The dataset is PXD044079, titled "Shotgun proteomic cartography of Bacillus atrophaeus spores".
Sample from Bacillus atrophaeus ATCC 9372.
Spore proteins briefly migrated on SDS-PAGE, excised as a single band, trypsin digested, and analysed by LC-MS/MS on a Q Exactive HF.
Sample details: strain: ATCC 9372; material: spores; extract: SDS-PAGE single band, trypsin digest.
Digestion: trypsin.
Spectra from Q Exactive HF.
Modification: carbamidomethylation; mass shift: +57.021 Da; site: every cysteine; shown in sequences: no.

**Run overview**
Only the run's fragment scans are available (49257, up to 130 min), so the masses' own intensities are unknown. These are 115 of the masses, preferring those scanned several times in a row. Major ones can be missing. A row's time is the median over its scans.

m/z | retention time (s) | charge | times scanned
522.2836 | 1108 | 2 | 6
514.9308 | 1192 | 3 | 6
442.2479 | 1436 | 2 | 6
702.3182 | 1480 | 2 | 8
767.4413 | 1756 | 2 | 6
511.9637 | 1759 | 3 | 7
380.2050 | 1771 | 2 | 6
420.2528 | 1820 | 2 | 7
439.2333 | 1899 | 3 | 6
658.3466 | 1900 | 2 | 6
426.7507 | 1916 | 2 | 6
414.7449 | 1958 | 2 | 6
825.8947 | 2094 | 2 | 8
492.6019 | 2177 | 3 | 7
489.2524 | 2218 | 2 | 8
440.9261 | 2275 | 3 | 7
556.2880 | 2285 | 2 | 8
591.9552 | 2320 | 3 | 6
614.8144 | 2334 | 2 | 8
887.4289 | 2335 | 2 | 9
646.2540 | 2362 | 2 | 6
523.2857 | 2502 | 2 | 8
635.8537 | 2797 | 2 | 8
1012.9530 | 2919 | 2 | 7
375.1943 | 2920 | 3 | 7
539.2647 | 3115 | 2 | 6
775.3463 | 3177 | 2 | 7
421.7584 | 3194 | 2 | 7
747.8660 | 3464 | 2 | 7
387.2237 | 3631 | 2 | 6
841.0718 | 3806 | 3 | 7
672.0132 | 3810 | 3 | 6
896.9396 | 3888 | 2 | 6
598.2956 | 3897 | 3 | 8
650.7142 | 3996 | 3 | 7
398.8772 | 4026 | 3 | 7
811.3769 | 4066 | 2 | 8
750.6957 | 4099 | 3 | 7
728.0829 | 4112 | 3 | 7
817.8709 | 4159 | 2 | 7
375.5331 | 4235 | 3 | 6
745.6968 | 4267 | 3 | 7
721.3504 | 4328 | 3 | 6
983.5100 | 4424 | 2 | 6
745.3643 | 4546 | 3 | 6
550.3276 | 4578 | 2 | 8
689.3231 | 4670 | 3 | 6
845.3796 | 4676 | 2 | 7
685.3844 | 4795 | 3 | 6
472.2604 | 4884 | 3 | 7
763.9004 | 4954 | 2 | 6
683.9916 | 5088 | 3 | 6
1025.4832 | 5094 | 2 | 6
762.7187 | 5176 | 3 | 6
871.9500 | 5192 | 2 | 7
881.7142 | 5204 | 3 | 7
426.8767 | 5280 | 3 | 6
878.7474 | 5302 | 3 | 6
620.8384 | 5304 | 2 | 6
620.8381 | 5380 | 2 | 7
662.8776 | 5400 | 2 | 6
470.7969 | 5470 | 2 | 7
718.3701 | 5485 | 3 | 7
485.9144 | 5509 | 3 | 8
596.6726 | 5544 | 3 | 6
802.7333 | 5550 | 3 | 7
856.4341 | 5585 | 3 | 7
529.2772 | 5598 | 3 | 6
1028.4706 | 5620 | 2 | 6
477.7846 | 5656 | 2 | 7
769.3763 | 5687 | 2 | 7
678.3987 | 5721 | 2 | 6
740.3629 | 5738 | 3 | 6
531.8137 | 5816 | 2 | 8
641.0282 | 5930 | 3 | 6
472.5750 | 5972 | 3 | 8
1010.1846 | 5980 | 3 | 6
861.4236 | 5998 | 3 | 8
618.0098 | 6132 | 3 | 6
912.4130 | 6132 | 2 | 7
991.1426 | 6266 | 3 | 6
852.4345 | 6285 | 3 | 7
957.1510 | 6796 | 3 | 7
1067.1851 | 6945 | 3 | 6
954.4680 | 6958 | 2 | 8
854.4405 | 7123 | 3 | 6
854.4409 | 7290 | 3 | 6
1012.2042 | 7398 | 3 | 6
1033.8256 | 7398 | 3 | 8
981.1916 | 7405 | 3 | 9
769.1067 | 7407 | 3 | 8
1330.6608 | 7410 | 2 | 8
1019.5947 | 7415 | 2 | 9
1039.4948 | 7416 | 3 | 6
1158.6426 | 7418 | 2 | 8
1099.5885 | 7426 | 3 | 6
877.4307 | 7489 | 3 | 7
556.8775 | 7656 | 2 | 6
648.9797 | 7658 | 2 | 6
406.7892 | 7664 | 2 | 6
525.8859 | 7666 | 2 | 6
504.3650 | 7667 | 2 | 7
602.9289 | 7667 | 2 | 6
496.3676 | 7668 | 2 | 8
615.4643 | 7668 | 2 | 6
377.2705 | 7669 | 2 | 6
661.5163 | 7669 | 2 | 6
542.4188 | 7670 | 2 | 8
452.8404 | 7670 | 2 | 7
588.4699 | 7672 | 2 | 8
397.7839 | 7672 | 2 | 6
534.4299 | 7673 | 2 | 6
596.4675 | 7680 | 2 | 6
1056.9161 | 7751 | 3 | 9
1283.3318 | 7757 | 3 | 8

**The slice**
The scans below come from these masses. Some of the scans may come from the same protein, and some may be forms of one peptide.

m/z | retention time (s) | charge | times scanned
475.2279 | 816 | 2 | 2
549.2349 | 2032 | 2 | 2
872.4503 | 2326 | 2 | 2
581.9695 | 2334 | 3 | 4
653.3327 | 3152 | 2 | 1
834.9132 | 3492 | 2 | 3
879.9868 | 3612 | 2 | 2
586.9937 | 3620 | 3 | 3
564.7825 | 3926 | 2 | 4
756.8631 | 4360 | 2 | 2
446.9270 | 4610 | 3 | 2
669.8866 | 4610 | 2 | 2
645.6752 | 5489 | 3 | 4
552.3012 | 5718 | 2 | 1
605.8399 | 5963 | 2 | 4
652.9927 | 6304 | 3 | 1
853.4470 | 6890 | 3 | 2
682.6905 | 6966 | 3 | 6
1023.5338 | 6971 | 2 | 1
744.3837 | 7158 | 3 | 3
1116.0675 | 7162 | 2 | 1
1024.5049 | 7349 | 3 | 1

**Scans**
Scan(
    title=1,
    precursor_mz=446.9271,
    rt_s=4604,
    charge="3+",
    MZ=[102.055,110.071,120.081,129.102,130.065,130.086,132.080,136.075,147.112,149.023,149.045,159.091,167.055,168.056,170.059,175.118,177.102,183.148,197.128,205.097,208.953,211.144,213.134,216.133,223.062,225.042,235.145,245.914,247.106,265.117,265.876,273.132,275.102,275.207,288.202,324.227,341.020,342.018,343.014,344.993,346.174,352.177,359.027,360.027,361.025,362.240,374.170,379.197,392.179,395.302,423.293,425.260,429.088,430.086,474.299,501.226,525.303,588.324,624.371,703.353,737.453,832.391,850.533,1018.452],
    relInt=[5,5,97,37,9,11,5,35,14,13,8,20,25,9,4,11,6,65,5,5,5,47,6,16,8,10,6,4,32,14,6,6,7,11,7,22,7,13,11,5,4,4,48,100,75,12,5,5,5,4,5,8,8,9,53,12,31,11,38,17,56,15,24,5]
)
Annotation:
- a1, 102.055
- y1-18, 129.102
- y1-17, 130.086
- imm(Y), 136.075
- y1, 147.112
- a2, 265.117
- b2-18, 275.102
- y2, 275.207
- int. PLL, 324.227
- y3, 362.240
- b3-18, 374.170
- int. YSK, 379.197
- b3, 392.179
- int. VPLL, 423.293
- y8^2+, 474.299
- y4, 525.303
- b10-17^2+, 588.324
- y5, 624.371
- y6, 737.453
- y7, 850.533
Peptide: EYVPLLVYSKK [confident, 99%]
Source protein: Phosphopentomutase (deoB, A0ABN3ZCT4)

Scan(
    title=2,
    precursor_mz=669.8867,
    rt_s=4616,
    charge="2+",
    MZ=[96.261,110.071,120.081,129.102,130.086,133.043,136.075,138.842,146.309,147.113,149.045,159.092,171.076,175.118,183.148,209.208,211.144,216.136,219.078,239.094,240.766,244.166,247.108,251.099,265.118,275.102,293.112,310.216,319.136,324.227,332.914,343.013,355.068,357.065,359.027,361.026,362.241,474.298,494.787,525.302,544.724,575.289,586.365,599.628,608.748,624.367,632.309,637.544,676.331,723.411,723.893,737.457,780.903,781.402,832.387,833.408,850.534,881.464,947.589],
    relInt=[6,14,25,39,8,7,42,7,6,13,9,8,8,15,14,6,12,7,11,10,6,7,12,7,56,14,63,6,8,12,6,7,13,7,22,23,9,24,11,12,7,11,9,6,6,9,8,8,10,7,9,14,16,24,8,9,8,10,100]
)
Same neutral mass as scan 1, at another charge and at about the same time. Recurring here: that scan's y1, y3, y4, y5, y6, y7 and y8^2+.
Annotation:
- y1-18, 129.102
- y1-17, 130.086
- imm(Y), 136.075
- y1, 147.113
- int. PL-28, 183.148
- int. PL, 211.144
- a2, 265.118
- b2-18, 275.102
- b2, 293.112
- int. PLL, 324.227
- y3, 362.241
- y8^2+, 474.298
- y4, 525.302
- y5, 624.367
- y6, 737.457
- y7, 850.534
- y8, 947.589
Peptide: EYVPLLVYSKK [confident, 99%]
Source protein: Phosphopentomutase (deoB, A0ABN3ZCT4)

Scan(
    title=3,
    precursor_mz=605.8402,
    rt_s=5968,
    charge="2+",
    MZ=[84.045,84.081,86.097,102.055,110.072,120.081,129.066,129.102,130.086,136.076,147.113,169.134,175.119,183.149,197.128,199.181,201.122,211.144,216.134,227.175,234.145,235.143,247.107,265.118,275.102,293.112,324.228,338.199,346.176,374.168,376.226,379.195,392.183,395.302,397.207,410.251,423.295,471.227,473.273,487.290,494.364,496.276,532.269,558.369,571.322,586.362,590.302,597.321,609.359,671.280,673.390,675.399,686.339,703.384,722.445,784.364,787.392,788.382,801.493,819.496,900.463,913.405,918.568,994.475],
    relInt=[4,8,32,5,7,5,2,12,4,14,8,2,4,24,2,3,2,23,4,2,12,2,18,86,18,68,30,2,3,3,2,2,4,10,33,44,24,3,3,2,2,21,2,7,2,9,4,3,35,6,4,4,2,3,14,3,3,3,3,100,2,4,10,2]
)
Compared with scan 2, the neutral mass is about 128.09 Da lighter. Recurring here: scan 2's b2 and y1. Moved by the same mass: that scan's y3 to 234.145 (y2 here), y4 to 397.207 (y3 here), y5 to 496.276 (y4 here), y6 to 609.359 (y5 here), y7 to 722.445 (y6 here).
Annotation:
- imm(E-18), 84.045
- imm(K-17), 84.081
- imm(L/I), 86.097
- a1, 102.055
- y1-18, 129.102
- y1-17, 130.086
- imm(Y), 136.076
- y1, 147.113
- int. VP-28, 169.134
- int. PL-28, 183.149
- int. VP, 197.128
- int. LL-28, 199.181
- int. PL, 211.144
- y2-18, 216.134
- int. LL, 227.175
- y2, 234.145
- a2, 265.118
- b2-18, 275.102
- b2, 293.112
- int. PLL, 324.228
- b3-18, 374.168
- y3-18, 379.195
- b3, 392.183
- y3, 397.207
- y7^2+, 410.251
- int. VPLL, 423.295
- b4-18, 471.227
- int. YVPL, 473.273
- y4, 496.276
- int. PLLVY, 586.362
- prec-17^2+, 597.321
- y5, 609.359
- int. PLLVYS, 673.390
- y6, 722.445
- y7-18, 801.493
- y7, 819.496
- y8, 918.568
Peptide: EYVPLLVYSK [confident, 99%]
Source protein: Phosphopentomutase (deoB, A0ABN3ZCT4)

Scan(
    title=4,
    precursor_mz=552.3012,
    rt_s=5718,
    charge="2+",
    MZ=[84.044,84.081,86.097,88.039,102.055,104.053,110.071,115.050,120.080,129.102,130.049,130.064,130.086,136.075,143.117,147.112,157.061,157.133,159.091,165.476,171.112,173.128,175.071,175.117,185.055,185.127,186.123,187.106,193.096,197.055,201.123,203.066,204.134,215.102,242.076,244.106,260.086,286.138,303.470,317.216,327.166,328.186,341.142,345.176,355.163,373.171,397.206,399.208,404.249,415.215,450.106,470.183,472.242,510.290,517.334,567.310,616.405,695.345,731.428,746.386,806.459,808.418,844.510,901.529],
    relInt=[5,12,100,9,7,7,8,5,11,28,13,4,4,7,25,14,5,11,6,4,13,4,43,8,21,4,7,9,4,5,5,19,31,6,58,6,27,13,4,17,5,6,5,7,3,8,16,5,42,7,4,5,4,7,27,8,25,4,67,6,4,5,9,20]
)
Annotation:
- imm(K-17), 84.081
- imm(L/I), 86.097
- a1, 88.039
- y1-18, 129.102
- y1-17, 130.086
- int. GL-28, 143.117
- y1, 147.112
- int. GL, 171.112
- int. IS-28, 173.128
- a2, 175.071
- b2-18, 185.055
- y2-18, 186.123
- y2-17, 187.106
- int. IS, 201.123
- b2, 203.066
- y2, 204.134
- int. DV, 215.102
- b3-18, 242.076
- b3, 260.086
- int. GLD, 286.138
- y3, 317.216
- int. LDV, 328.186
- a4, 345.176
- b4-18, 355.163
- b4, 373.171
- y4, 404.249
- int. DVIS, 415.215
- b5-18, 470.183
- y5, 517.334
- y6, 616.405
- y7, 731.428
- y8, 844.510
- y9, 901.529
Peptide: DSGLDVISIGK [confident, 99%]
Source protein: Phosphopentomutase (deoB, A0ABN3ZCT4)

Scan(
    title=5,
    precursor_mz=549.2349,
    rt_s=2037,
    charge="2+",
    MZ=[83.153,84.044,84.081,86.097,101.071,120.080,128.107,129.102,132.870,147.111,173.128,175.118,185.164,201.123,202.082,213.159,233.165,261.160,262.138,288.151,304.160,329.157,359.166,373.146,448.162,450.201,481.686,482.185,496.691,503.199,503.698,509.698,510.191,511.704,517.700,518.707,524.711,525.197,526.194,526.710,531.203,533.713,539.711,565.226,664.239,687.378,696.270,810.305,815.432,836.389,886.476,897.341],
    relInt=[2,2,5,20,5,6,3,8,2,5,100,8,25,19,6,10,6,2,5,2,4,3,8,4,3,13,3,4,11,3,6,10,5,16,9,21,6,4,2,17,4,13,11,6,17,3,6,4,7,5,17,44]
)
Annotation:
- imm(K-17), 84.081
- y1-18, 129.102
- y1, 147.111
- a2, 173.128
- b2, 201.123
- y2, 262.138
- b3, 288.151
- y4, 450.201
- y5, 565.226
- y6, 696.270
- y7, 810.305
- y8, 897.341
Peptide: TVSNMDGMDK [confident, 99%]
Source protein: Phosphopentomutase (deoB, A0ABN3ZCT4)

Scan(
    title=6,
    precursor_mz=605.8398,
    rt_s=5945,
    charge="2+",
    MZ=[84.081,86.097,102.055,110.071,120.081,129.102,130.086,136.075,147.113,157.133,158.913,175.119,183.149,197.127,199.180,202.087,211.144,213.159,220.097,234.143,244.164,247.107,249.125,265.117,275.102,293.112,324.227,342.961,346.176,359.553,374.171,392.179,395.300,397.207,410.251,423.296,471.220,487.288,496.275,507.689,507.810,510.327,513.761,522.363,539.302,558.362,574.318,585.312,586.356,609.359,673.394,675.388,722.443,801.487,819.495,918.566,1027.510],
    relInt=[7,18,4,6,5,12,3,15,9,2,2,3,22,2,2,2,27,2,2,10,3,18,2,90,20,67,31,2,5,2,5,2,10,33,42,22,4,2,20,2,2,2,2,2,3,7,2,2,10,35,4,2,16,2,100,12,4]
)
The same precursor as scan 3 and at about the same time. Shared peaks include scan 3's y2, y3, y4, y5, y6, y7, y7^2+ and y8.
Annotation:
- imm(K-17), 84.081
- imm(L/I), 86.097
- a1, 102.055
- y1-18, 129.102
- y1-17, 130.086
- imm(Y), 136.075
- y1, 147.113
- int. PL-28, 183.149
- int. VP, 197.127
- int. PL, 211.144
- int. LV, 213.159
- y2, 234.143
- a2, 265.117
- b2-18, 275.102
- b2, 293.112
- int. PLL, 324.227
- b3-18, 374.171
- b3, 392.179
- y3, 397.207
- y7^2+, 410.251
- int. VPLL, 423.296
- b4-18, 471.220
- y4, 496.275
- int. PLLVY, 586.356
- y5, 609.359
- int. PLLVYS, 673.394
- y6, 722.443
- y7-18, 801.487
- y7, 819.495
- y8, 918.566
Peptide: EYVPLLVYSK [confident, 99%]
Source protein: Phosphopentomutase (deoB, A0ABN3ZCT4)

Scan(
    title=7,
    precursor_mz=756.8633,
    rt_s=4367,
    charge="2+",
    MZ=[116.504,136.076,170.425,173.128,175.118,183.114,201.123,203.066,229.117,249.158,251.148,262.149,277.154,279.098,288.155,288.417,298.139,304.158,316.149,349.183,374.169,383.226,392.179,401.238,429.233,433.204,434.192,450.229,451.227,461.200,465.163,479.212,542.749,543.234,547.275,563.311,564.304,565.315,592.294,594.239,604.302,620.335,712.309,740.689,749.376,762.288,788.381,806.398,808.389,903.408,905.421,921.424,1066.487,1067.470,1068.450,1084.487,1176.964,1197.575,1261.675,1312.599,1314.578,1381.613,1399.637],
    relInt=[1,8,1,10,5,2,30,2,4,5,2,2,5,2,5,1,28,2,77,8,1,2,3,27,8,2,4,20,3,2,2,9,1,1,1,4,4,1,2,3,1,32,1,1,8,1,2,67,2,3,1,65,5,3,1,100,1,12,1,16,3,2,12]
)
Annotation:
- imm(Y), 136.076
- a2, 173.128
- y1, 175.118
- b2-18, 183.114
- b2, 201.123
- int. SD, 203.066
- int. DI, 229.117
- int. IY-28, 249.158
- y2, 262.149
- int. IY, 277.154
- int. YD, 279.098
- a3, 288.155
- b3-18, 298.139
- b3, 316.149
- y3, 349.183
- int. DIY, 392.179
- a4, 401.238
- b4, 429.233
- y4-17, 433.204
- y4, 450.229
- int. YDGE, 465.163
- int. SDIY, 479.212
- y10^2+, 542.749
- y5, 563.311
- a5, 564.304
- b5, 592.294
- y6, 620.335
- y7, 749.376
- y8-18, 788.381
- y8, 806.398
- y9-18, 903.408
- y9, 921.424
- y10-17, 1067.470
- y10, 1084.487
- y11, 1197.575
- y12, 1312.599
- y13-18, 1381.613
- y13, 1399.637
Peptide: ISDIYDGEGITSSR [confident, 99%]
Source protein: Phosphopentomutase (deoB, A0ABN3ZCT4)

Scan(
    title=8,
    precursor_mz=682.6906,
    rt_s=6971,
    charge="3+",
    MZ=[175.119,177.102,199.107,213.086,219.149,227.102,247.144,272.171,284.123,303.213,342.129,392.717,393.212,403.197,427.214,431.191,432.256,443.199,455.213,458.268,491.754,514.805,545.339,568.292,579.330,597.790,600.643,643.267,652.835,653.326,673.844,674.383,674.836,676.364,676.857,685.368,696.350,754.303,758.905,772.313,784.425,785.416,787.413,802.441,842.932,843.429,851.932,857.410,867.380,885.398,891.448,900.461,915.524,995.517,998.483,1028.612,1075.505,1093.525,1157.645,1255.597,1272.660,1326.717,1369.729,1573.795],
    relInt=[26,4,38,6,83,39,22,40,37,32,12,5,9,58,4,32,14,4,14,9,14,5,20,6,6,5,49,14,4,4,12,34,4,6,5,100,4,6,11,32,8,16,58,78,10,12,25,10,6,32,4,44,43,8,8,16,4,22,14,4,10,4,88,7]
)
Annotation:
- y1, 175.119
- int. PE-28, 199.107
- int. PD, 213.086
- a2, 219.149
- int. PE, 227.102
- b2, 247.144
- int. PEG, 284.123
- y2, 303.213
- int. PDE, 342.129
- y6-18^2+, 392.717
- y6-17^2+, 393.212
- int. FPEG, 431.191
- y3, 432.256
- int. PDEL, 455.213
- y7^2+, 458.268
- y8^2+, 514.805
- y4, 545.339
- y14^3+, 568.292
- y9^2+, 579.330
- y15^3+, 600.643
- int. PEGFPD, 643.267
- y5, 674.383
- y11-18^2+, 676.364
- y11-17^2+, 676.857
- y11^2+, 685.368
- int. PDELIQ, 696.350
- y12^2+, 758.905
- y6-18, 784.425
- y6-17, 785.416
- y13^2+, 787.413
- y6, 802.441
- y14-18^2+, 842.932
- y14-17^2+, 843.429
- y14^2+, 851.932
- y15-18^2+, 891.448
- y15^2+, 900.461
- y7, 915.524
- y8, 1028.612
- y9, 1157.645
- y11, 1369.729
Peptide: VFPEGFPDELIQELEKR [confident, 99%]
Source protein: Phosphopentomutase (deoB, A0ABN3ZCT4)

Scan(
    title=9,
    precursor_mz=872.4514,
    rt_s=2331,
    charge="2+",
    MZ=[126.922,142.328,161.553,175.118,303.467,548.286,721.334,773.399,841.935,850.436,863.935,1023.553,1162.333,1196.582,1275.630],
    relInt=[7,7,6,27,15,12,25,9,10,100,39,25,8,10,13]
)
Annotation:
- y1, 175.118
- y4, 548.286
- b6, 721.334
- y12^2+, 773.399
- prec-17^2+, 863.935
- y8, 1023.553
- y10, 1275.630
Peptide: TPNRHDYALKPFER [fairly confident, 90%]
Source protein: Phosphopentomutase (deoB, A0ABN3ZCT4)

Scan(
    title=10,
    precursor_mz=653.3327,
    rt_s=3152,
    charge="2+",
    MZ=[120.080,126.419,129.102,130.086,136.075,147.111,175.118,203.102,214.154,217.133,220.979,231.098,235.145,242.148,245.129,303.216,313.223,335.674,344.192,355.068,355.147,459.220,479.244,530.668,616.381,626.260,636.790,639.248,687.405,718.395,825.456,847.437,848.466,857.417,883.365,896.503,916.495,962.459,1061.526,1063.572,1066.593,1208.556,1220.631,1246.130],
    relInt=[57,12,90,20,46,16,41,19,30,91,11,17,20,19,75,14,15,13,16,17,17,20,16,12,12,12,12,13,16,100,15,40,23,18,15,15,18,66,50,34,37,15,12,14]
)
Annotation:
- imm(F), 120.080
- y1, 175.118
- a2, 217.133
- b2, 245.129
- y2, 303.216
- b3, 344.192
- b4, 459.220
- y6, 718.395
- y7, 847.437
- y8, 962.459
- y9, 1061.526
Peptide: PFVDEPGNFKR [confident, 99%]
Source protein: Phosphopentomutase (deoB, A0ABN3ZCT4)

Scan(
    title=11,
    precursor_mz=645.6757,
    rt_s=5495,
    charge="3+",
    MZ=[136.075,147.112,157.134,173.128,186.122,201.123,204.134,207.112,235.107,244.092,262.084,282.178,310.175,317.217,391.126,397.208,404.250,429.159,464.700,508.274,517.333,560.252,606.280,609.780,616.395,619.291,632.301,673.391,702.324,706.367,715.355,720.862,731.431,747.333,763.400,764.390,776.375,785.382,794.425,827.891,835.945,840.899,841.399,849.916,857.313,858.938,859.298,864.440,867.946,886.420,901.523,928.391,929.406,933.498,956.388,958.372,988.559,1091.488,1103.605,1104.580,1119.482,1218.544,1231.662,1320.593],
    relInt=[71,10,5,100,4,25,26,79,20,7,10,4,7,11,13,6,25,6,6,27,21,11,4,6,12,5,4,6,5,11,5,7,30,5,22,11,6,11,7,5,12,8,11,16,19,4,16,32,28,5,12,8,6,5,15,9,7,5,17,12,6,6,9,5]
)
Relative to scan 4, the neutral mass is about 831.42 Da heavier. Shared peaks include scan 4's y1, y2, y3, y4, y5, y6, y7 and y9. Moved by the same mass: that scan's b3 to 1091.488 (b10 here).
Annotation:
- y1, 147.112
- a2, 173.128
- y2-18, 186.122
- b2, 201.123
- y2, 204.134
- y3, 317.217
- int. M[+15.9949]NE, 391.126
- y4, 404.250
- y5, 517.333
- y6, 616.395
- y7, 731.431
- y15^2+, 794.425
- y16-64^2+, 835.945
- y16-18^2+, 858.938
- y16^2+, 867.946
- y9, 901.523
- y10, 988.559
- b10, 1091.488
- y11, 1103.605
Peptide: TVM[+15.9949]NELKDSGLDVISIGK [confident, 99%]
Source protein: Phosphopentomutase (deoB, A0ABN3ZCT4)

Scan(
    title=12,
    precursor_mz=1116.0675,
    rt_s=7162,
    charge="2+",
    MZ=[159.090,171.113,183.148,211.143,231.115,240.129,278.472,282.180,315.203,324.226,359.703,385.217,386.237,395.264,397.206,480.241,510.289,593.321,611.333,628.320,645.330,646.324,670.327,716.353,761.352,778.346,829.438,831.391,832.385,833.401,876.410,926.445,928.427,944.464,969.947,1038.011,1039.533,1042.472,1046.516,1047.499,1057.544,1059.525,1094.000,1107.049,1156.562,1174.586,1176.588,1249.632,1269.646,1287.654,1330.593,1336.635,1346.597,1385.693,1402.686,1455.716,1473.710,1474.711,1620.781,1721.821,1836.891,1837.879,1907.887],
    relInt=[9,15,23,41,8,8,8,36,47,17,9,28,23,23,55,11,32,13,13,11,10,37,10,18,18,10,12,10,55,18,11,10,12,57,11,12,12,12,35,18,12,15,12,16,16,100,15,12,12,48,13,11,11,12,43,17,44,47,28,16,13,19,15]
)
Annotation:
- int. IG, 171.113
- a2, 183.148
- b2, 211.143
- int. PLA, 282.180
- b3, 324.226
- y3, 385.217
- b4, 395.264
- int. PLAD, 397.206
- b5, 510.289
- b6-18, 593.321
- b6, 611.333
- y5-18, 628.320
- y5, 646.324
- y6, 761.352
- b8, 829.438
- y7, 832.385
- b9-18, 926.445
- y8-17, 928.427
- b9, 944.464
- b10-18, 1039.533
- y9, 1046.516
- b10, 1057.544
- y20^2+, 1059.525
- prec-18^2+, 1107.049
- y11-18, 1156.562
- y11, 1174.586
- y12-18, 1269.646
- y12, 1287.654
- y13, 1402.686
- y14-18, 1455.716
- y14, 1473.710
- y14 M+1, 1474.711
- y15, 1620.781
- y16, 1721.821
- y17, 1836.891
- y17 M+1, 1837.879
- y18, 1907.887
Peptide: LPLADTFADIGATIADNFHTK [confident, 99%]
Source protein: Phosphopentomutase (deoB, A0ABN3ZCT4)

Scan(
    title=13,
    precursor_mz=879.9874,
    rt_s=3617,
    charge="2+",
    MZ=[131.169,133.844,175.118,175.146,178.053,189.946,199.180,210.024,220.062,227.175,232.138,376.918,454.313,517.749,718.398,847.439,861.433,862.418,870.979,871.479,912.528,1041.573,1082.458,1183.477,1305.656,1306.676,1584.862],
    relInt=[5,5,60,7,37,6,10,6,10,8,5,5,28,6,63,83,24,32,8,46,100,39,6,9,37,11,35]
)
Relative to scan 10, this peptide measures about 453.31 Da heavier. Shared peaks include scan 10's y1, y6 and y7. Shifted by that mass: that scan's b4 to 912.528 (b8 here).
Annotation:
- y1, 175.118
- a2, 199.180
- b2, 227.175
- b4, 454.313
- y6, 718.398
- y7, 847.439
- prec-18^2+, 870.979
- prec-17^2+, 871.479
- b8, 912.528
- b9, 1041.573
- y11, 1305.656
- b14, 1584.862
Peptide: IIARPFVDEPGNFKR [fairly confident, 90%]
Source protein: Phosphopentomutase (deoB, A0ABN3ZCT4)

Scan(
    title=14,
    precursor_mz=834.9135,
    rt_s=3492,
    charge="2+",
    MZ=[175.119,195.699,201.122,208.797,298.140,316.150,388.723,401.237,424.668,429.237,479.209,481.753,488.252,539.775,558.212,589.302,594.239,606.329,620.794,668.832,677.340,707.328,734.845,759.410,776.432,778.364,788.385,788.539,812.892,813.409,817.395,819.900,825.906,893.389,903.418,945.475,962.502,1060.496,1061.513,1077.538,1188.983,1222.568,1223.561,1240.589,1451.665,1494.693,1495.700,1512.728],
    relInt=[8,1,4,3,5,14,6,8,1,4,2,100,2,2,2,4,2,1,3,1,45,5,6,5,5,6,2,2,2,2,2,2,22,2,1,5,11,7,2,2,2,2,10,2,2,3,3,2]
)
Compared with scan 7, this peptide measures about 156.10 Da heavier. The peaks in common include scan 7's b2, b3, b4 and y1. Moved by the same mass: scan 7's y4 to 606.329 (y5 here), y6 to 776.432 (y7 here), y8 to 962.502 (y9 here), y9 to 1077.538 (y10 here), y10 to 1240.589 (y11 here).
Annotation:
- y1, 175.119
- b2, 201.122
- b3-18, 298.140
- b3, 316.150
- y7^2+, 388.723
- a4, 401.237
- b4, 429.237
- int. SDIY, 479.209
- y9^2+, 481.753
- y4-17, 488.252
- y5-17, 589.302
- y5, 606.329
- y11^2+, 620.794
- y12-17^2+, 668.832
- y12^2+, 677.340
- b6, 707.328
- y13^2+, 734.845
- y7-17, 759.410
- y7, 776.432
- y14^2+, 778.364
- prec-18^2+, 825.906
- b8, 893.389
- y9-17, 945.475
- y9, 962.502
- y10-17, 1060.496
- y10, 1077.538
- y11-18, 1222.568
- y11-17, 1223.561
- y11, 1240.589
- y13-17, 1451.665
- b14, 1494.693
- b14 M+1, 1495.700
Peptide: ISDIYDGEGITSSRR [confident, 99%]
Source protein: Phosphopentomutase (deoB, A0ABN3ZCT4)

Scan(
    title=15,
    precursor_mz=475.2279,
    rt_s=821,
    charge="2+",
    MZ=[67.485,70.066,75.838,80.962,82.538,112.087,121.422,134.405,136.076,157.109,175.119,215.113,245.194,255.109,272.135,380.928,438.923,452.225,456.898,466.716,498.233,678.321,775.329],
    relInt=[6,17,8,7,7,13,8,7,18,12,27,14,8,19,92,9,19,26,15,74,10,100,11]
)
Annotation:
- imm(P), 70.066
- imm(R-17), 112.087
- imm(Y), 136.076
- y1-18, 157.109
- y1, 175.119
- y2-17, 215.113
- b2-17, 255.109
- b2, 272.135
- y4, 452.225
- prec-17^2+, 466.716
- b4, 498.233
- y6, 678.321
Peptide: RDPEGYGR [fairly confident, 90%]
Source protein: Phosphopentomutase (deoB, A0ABN3ZCT4)

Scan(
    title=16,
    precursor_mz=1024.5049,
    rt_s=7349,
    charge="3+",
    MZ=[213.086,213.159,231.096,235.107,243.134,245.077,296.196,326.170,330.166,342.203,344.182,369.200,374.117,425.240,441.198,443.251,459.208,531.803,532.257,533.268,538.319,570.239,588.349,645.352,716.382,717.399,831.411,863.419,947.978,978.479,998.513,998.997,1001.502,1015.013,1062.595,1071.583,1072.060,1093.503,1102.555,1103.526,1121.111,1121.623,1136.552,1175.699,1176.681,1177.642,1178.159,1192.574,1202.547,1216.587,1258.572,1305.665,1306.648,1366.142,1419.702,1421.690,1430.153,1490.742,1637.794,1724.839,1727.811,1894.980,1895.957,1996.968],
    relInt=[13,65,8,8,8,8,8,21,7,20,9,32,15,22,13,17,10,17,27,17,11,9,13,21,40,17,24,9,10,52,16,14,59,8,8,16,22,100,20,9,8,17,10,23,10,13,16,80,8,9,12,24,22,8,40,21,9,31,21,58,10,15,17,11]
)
Annotation:
- int. ET-18, 213.086
- b2, 213.159
- int. ET, 231.096
- int. SF, 235.107
- int. IE, 243.134
- int. DE, 245.077
- int. IET-18, 326.170
- int. TLD, 330.166
- b3, 342.203
- int. IET, 344.182
- y3, 369.200
- int. DEE, 374.117
- b4-18, 425.240
- b4, 443.251
- int. ETLD, 459.208
- y4, 532.257
- b5-18, 538.319
- y5, 645.352
- y6, 716.382
- y7, 831.411
- y17^2+, 947.978
- y8, 978.479
- y18^2+, 998.513
- y9, 1093.503
- y20^2+, 1136.552
- y10, 1192.574
- b11-18, 1216.587
- y22^2+, 1258.572
- y11, 1305.665
- y12, 1419.702
- y13, 1490.742
- y14, 1637.794
- y15, 1724.839
Peptide: VIETLDEEFTGISFANLVDFDALYGHR [confident, 99%]
Source protein: Phosphopentomutase (deoB, A0ABN3ZCT4)

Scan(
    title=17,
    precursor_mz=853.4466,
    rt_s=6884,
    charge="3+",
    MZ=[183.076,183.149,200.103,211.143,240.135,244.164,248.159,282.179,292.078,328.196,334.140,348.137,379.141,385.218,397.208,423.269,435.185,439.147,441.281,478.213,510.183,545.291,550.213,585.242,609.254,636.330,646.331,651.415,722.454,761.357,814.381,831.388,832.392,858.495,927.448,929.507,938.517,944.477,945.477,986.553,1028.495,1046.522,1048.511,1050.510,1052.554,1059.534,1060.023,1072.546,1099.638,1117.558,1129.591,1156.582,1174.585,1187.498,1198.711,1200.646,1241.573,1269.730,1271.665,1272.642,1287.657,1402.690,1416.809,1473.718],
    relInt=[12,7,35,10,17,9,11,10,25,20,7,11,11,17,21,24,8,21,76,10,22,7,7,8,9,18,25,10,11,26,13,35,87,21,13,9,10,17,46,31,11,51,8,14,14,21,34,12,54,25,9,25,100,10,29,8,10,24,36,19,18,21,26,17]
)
Compared with scan 12, this peptide measures about 327.20 Da heavier. The peaks in common include scan 12's y6, y7, y9, y11, y12, y13, y14 and y20^2+. Moved by the same mass: that scan's b3 to 651.415 (b6 here), b4 to 722.454 (b7 here), b6 to 938.517 (b9 here), b9 to 1271.665 (b12 here).
Annotation:
- b2-17, 183.076
- int. LP-28, 183.149
- b2, 200.103
- int. LP, 211.143
- y2, 248.159
- int. PLA, 282.179
- b3, 328.196
- int. FAD, 334.140
- y3, 385.218
- int. PLAD, 397.208
- b4-18, 423.269
- int. ADTF, 435.185
- b4, 441.281
- b12^2+, 636.330
- y5, 646.331
- b6, 651.415
- b7, 722.454
- y6, 761.357
- y7-18, 814.381
- y7, 832.392
- b9, 938.517
- y8, 945.477
- y9, 1046.522
- y20-18^2+, 1050.510
- y20^2+, 1059.534
- y10, 1117.558
- y11-18, 1156.582
- y11, 1174.585
- b12, 1271.665
- y12, 1287.657
- y13, 1402.690
- y14, 1473.718
Peptide: AQKLPLADTFADIGATIADNFHTK [confident, 99%]
Source protein: Phosphopentomutase (deoB, A0ABN3ZCT4)

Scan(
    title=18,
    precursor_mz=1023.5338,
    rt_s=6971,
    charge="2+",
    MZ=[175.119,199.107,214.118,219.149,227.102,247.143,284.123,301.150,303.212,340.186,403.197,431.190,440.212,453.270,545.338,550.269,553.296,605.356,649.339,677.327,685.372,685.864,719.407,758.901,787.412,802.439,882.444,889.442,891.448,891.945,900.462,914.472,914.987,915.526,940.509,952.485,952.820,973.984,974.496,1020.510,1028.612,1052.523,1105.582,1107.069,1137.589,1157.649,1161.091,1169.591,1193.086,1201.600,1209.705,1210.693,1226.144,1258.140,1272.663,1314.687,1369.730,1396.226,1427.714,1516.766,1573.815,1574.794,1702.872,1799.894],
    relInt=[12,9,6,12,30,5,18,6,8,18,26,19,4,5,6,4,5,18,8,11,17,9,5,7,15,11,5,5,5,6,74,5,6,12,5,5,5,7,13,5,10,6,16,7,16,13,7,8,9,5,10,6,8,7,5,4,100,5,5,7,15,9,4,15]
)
The same neutral mass as scan 8, at another charge and at about the same time. Shared peaks include that scan's y7, y8, y9, y11, y11^2+, y12^2+, y13^2+ and y15^2+.
Annotation:
- y1, 175.119
- int. PE-28, 199.107
- a2, 219.149
- int. PE, 227.102
- b2, 247.143
- int. PEG, 284.123
- y2, 303.212
- int. FPEG, 431.190
- y4, 545.338
- b6, 677.327
- y11^2+, 685.372
- y12^2+, 758.901
- y13^2+, 787.412
- y6, 802.439
- y15-18^2+, 891.448
- y15-17^2+, 891.945
- y15^2+, 900.462
- y7, 915.526
- y16^2+, 973.984
- y8, 1028.612
- y9, 1157.649
- y10, 1272.663
- y11, 1369.730
- y13, 1573.815
- y14, 1702.872
- y15, 1799.894
Peptide: VFPEGFPDELIQELEKR [confident, 99%]
Source protein: Phosphopentomutase (deoB, A0ABN3ZCT4)

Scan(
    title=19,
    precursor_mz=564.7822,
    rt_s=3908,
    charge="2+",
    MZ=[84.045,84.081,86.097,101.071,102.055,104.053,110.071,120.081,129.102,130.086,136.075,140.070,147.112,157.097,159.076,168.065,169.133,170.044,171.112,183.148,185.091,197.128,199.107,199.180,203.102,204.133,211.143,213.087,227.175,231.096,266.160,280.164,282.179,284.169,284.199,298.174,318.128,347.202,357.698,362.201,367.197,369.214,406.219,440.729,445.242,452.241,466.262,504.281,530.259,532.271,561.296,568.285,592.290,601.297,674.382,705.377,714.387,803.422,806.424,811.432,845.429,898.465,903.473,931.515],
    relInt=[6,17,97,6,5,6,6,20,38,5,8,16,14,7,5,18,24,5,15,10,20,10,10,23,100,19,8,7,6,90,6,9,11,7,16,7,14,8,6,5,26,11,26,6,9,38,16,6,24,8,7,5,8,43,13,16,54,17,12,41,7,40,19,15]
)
Annotation:
- imm(E-18), 84.045
- imm(K-17), 84.081
- imm(L/I), 86.097
- imm(E), 102.055
- y1-18, 129.102
- y1-17, 130.086
- imm(Y), 136.075
- y1, 147.112
- int. SP-28, 157.097
- int. PL-28, 183.148
- int. SP, 185.091
- a2, 203.102
- y2, 204.133
- int. PL, 211.143
- b2-18, 213.087
- b2, 231.096
- int. SPL-18, 280.164
- int. PLA, 282.179
- int. SPL, 298.174
- b3, 318.128
- y3, 367.197
- int. SPLA, 369.214
- y7^2+, 406.219
- y8-18^2+, 440.729
- int. PLAY, 445.242
- y4, 530.259
- y5, 601.297
- y6, 714.387
- y7, 811.432
- y8, 898.465
Peptide: TESPLAYYGK [confident, 99%]
Source protein: Phosphopentomutase (deoB, A0ABN3ZCT4)
Probable second peptide in the scan: LLPTLTESQK, 2+, precursor 565.33. Ions: b2 227.175, y3 362.201, y5 592.290, y6 705.377, y7 806.424, y8 903.473

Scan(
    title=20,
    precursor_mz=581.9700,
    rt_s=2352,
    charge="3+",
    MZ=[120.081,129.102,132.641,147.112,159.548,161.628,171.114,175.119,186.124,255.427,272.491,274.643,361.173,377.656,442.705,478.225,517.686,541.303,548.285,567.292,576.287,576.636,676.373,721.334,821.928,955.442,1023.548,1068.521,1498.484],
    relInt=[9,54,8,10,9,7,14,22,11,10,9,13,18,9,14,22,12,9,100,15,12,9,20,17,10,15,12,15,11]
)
The same neutral mass as scan 9, at another charge and at about the same time. Recurring here: scan 9's b6, y1, y4 and y8.
Annotation:
- imm(F), 120.081
- a2, 171.114
- y1, 175.119
- y4^2+, 274.643
- b6^2+, 361.173
- b7^2+, 442.705
- b8^2+, 478.225
- y4, 548.285
- prec-17^3+, 576.287
- y5, 676.373
- b6, 721.334
- y13^2+, 821.928
- b8, 955.442
- y8, 1023.548
- b9, 1068.521
Peptide: TPNRHDYALKPFER [confident, 99%]
Source protein: Phosphopentomutase (deoB, A0ABN3ZCT4)

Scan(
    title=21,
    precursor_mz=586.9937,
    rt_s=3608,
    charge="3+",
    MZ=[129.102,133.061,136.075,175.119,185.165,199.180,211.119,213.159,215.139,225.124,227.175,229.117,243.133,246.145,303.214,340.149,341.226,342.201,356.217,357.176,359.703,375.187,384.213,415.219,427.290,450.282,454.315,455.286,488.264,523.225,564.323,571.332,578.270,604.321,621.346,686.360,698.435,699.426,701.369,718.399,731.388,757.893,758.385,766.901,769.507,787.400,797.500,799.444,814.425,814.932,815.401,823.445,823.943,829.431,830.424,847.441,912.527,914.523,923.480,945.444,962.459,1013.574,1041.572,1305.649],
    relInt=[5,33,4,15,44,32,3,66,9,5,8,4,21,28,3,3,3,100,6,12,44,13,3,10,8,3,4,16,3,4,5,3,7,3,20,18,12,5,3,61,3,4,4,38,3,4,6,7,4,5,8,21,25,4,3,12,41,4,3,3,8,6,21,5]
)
Same neutral mass as scan 13, at another charge and at about the same time. Recurring here: that scan's b2, b4, b8, b9, y1, y6, y7 and y11.
Annotation:
- y1, 175.119
- a2, 199.180
- b2, 227.175
- y2, 303.214
- y6^2+, 359.703
- y7-18^2+, 415.219
- y3, 450.282
- b4, 454.315
- y4, 564.323
- y5-17, 604.321
- y5, 621.346
- b6, 698.435
- y6-17, 701.369
- y6, 718.399
- y12^2+, 731.388
- y13-18^2+, 757.893
- y13-17^2+, 758.385
- y13^2+, 766.901
- a7, 769.507
- b7, 797.500
- y14-17^2+, 814.932
- y14^2+, 823.445
- y14^2+ M+1, 823.943
- y7-18, 829.431
- y7, 847.441
- b8, 912.527
- y8-17, 945.444
- a9, 1013.574
- b9, 1041.572
- y11, 1305.649
Peptide: IIARPFVDEPGNFKR [confident, 99%]
Source protein: Phosphopentomutase (deoB, A0ABN3ZCT4)

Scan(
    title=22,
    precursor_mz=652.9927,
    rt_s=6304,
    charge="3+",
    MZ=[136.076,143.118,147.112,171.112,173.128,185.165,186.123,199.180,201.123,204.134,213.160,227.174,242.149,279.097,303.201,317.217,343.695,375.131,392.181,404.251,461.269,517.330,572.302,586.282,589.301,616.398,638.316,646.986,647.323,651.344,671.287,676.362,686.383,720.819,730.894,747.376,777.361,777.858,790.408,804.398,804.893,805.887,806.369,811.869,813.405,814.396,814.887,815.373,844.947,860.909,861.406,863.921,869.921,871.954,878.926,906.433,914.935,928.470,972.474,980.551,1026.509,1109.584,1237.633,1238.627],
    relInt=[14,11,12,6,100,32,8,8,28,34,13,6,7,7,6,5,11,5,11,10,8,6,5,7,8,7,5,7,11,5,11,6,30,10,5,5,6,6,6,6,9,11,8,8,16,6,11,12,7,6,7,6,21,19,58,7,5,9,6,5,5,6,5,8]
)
Against scan 11, this peptide measures about 21.95 Da heavier. Shared peaks include scan 11's b2, y1, y2, y3, y4, y5 and y6. Shifted by that mass, divided by the ion's charge: scan 11's y16^2+ to 878.926.
Annotation:
- int. GL-28, 143.118
- y1, 147.112
- int. GL, 171.112
- a2, 173.128
- int. VI-28, 185.165
- y2-18, 186.123
- b2, 201.123
- y2, 204.134
- int. VI, 213.160
- y3, 317.217
- int. MNE, 375.131
- y4, 404.251
- y5, 517.330
- b11-17^2+, 586.282
- y6, 616.398
- prec-18^3+, 646.986
- prec-18^3+ M+1, 647.323
- b12^2+, 671.287
- b13^2+, 720.819
- y14-18^2+, 747.376
- b14^2+, 777.361
- b14^2+ M+1, 777.858
- y15-18^2+, 804.398
- y15-17^2+, 804.893
- b15-18^2+, 811.869
- y15^2+, 813.405
- y16-18^2+, 869.921
- y16^2+, 878.926
- y10, 1026.509
Peptide: TVMNELKDSGLDVISIGK and a calcium ion in place of two protons (+37.947 Da), position not fixed by the fragments [fairly confident, 90%]
Source protein: Phosphopentomutase (deoB, A0ABN3ZCT4)

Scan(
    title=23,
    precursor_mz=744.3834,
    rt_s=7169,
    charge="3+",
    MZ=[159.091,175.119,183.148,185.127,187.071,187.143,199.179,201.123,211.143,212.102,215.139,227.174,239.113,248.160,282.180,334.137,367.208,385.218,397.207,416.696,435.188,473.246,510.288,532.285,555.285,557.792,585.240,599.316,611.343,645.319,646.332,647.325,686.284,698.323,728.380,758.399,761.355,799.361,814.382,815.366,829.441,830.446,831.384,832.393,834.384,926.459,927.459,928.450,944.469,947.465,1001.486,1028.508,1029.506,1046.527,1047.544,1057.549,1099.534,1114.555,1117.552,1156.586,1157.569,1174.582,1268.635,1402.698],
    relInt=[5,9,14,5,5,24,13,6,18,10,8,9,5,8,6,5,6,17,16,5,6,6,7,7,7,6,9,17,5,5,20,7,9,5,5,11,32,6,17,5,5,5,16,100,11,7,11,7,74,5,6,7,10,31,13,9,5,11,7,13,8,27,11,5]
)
The same neutral mass as scan 12, at another charge and at about the same time. Shared peaks include scan 12's b10, y3, y5, y6, y7, y9, y11 and y13.
Annotation:
- a2, 183.148
- int. LA, 185.127
- int. AD, 187.071
- int. TI-28, 187.143
- b2, 211.143
- int. TI, 215.139
- int. HT, 239.113
- y2, 248.160
- int. PLA, 282.180
- int. FAD, 334.137
- y3-18, 367.208
- y3, 385.218
- int. PLAD, 397.207
- y7^2+, 416.696
- int. ADTF, 435.188
- y8^2+, 473.246
- b5, 510.288
- y4, 532.285
- b6, 611.343
- int. PLADTF, 645.319
- y5, 646.332
- b7, 758.399
- y6, 761.355
- y7-18, 814.382
- y7-17, 815.366
- b8, 829.441
- b8 M+1, 830.446
- y7, 832.393
- b9-18, 926.459
- y8-18, 927.459
- y8-17, 928.450
- b9, 944.469
- y9-18, 1028.508
- y9-17, 1029.506
- y9, 1046.527
- b10, 1057.549
- y10-18, 1099.534
- y10, 1117.552
- y11-18, 1156.586
- y11-17, 1157.569
- y11, 1174.582
- b13-18, 1268.635
- y13, 1402.698
Peptide: LPLADTFADIGATIADNFHTK [confident, 98%]
Source protein: Phosphopentomutase (deoB, A0ABN3ZCT4)

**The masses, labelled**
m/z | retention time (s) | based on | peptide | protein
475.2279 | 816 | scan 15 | RDPEGYGR | deoB
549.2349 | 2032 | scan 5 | TVSNMDGMDK | deoB
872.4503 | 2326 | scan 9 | TPNRHDYALKPFER | deoB
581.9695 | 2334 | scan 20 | TPNRHDYALKPFER | deoB
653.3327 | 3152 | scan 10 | PFVDEPGNFKR | deoB
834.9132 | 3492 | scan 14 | ISDIYDGEGITSSRR | deoB
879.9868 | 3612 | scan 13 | IIARPFVDEPGNFKR | deoB
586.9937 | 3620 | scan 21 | IIARPFVDEPGNFKR | deoB
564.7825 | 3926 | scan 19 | TESPLAYYGK | deoB
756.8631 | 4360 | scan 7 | ISDIYDGEGITSSR | deoB
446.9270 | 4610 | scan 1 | EYVPLLVYSKK | deoB
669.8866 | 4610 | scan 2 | EYVPLLVYSKK | deoB
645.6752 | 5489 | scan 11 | TVM[+15.9949]NELKDSGLDVISIGK | deoB
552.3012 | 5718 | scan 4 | DSGLDVISIGK | deoB
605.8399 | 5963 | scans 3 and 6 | EYVPLLVYSK | deoB
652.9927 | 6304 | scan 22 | TVMNELKDSGLDVISIGK, carrying a calcium ion in place of two protons (+37.947 Da) at an undetermined site | deoB
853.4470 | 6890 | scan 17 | AQKLPLADTFADIGATIADNFHTK | deoB
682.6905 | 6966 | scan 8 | VFPEGFPDELIQELEKR | deoB
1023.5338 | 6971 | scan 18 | VFPEGFPDELIQELEKR | deoB
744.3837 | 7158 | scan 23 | LPLADTFADIGATIADNFHTK | deoB
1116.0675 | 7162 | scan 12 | LPLADTFADIGATIADNFHTK | deoB
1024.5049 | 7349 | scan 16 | VIETLDEEFTGISFANLVDFDALYGHR | deoB

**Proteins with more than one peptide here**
- Scans 1, 2, 3, 4, 5, 6, 7, 8, 9, 10, 11, 12, 13, 14, 15, 16, 17, 18, 19, 20, 21, 22 and 23: 16 peptides of Phosphopentomutase (deoB, A0ABN3ZCT4). These scans cover residues 68-77, 105-121, 196-302, 344-354 and 358-381 of its 394 residues.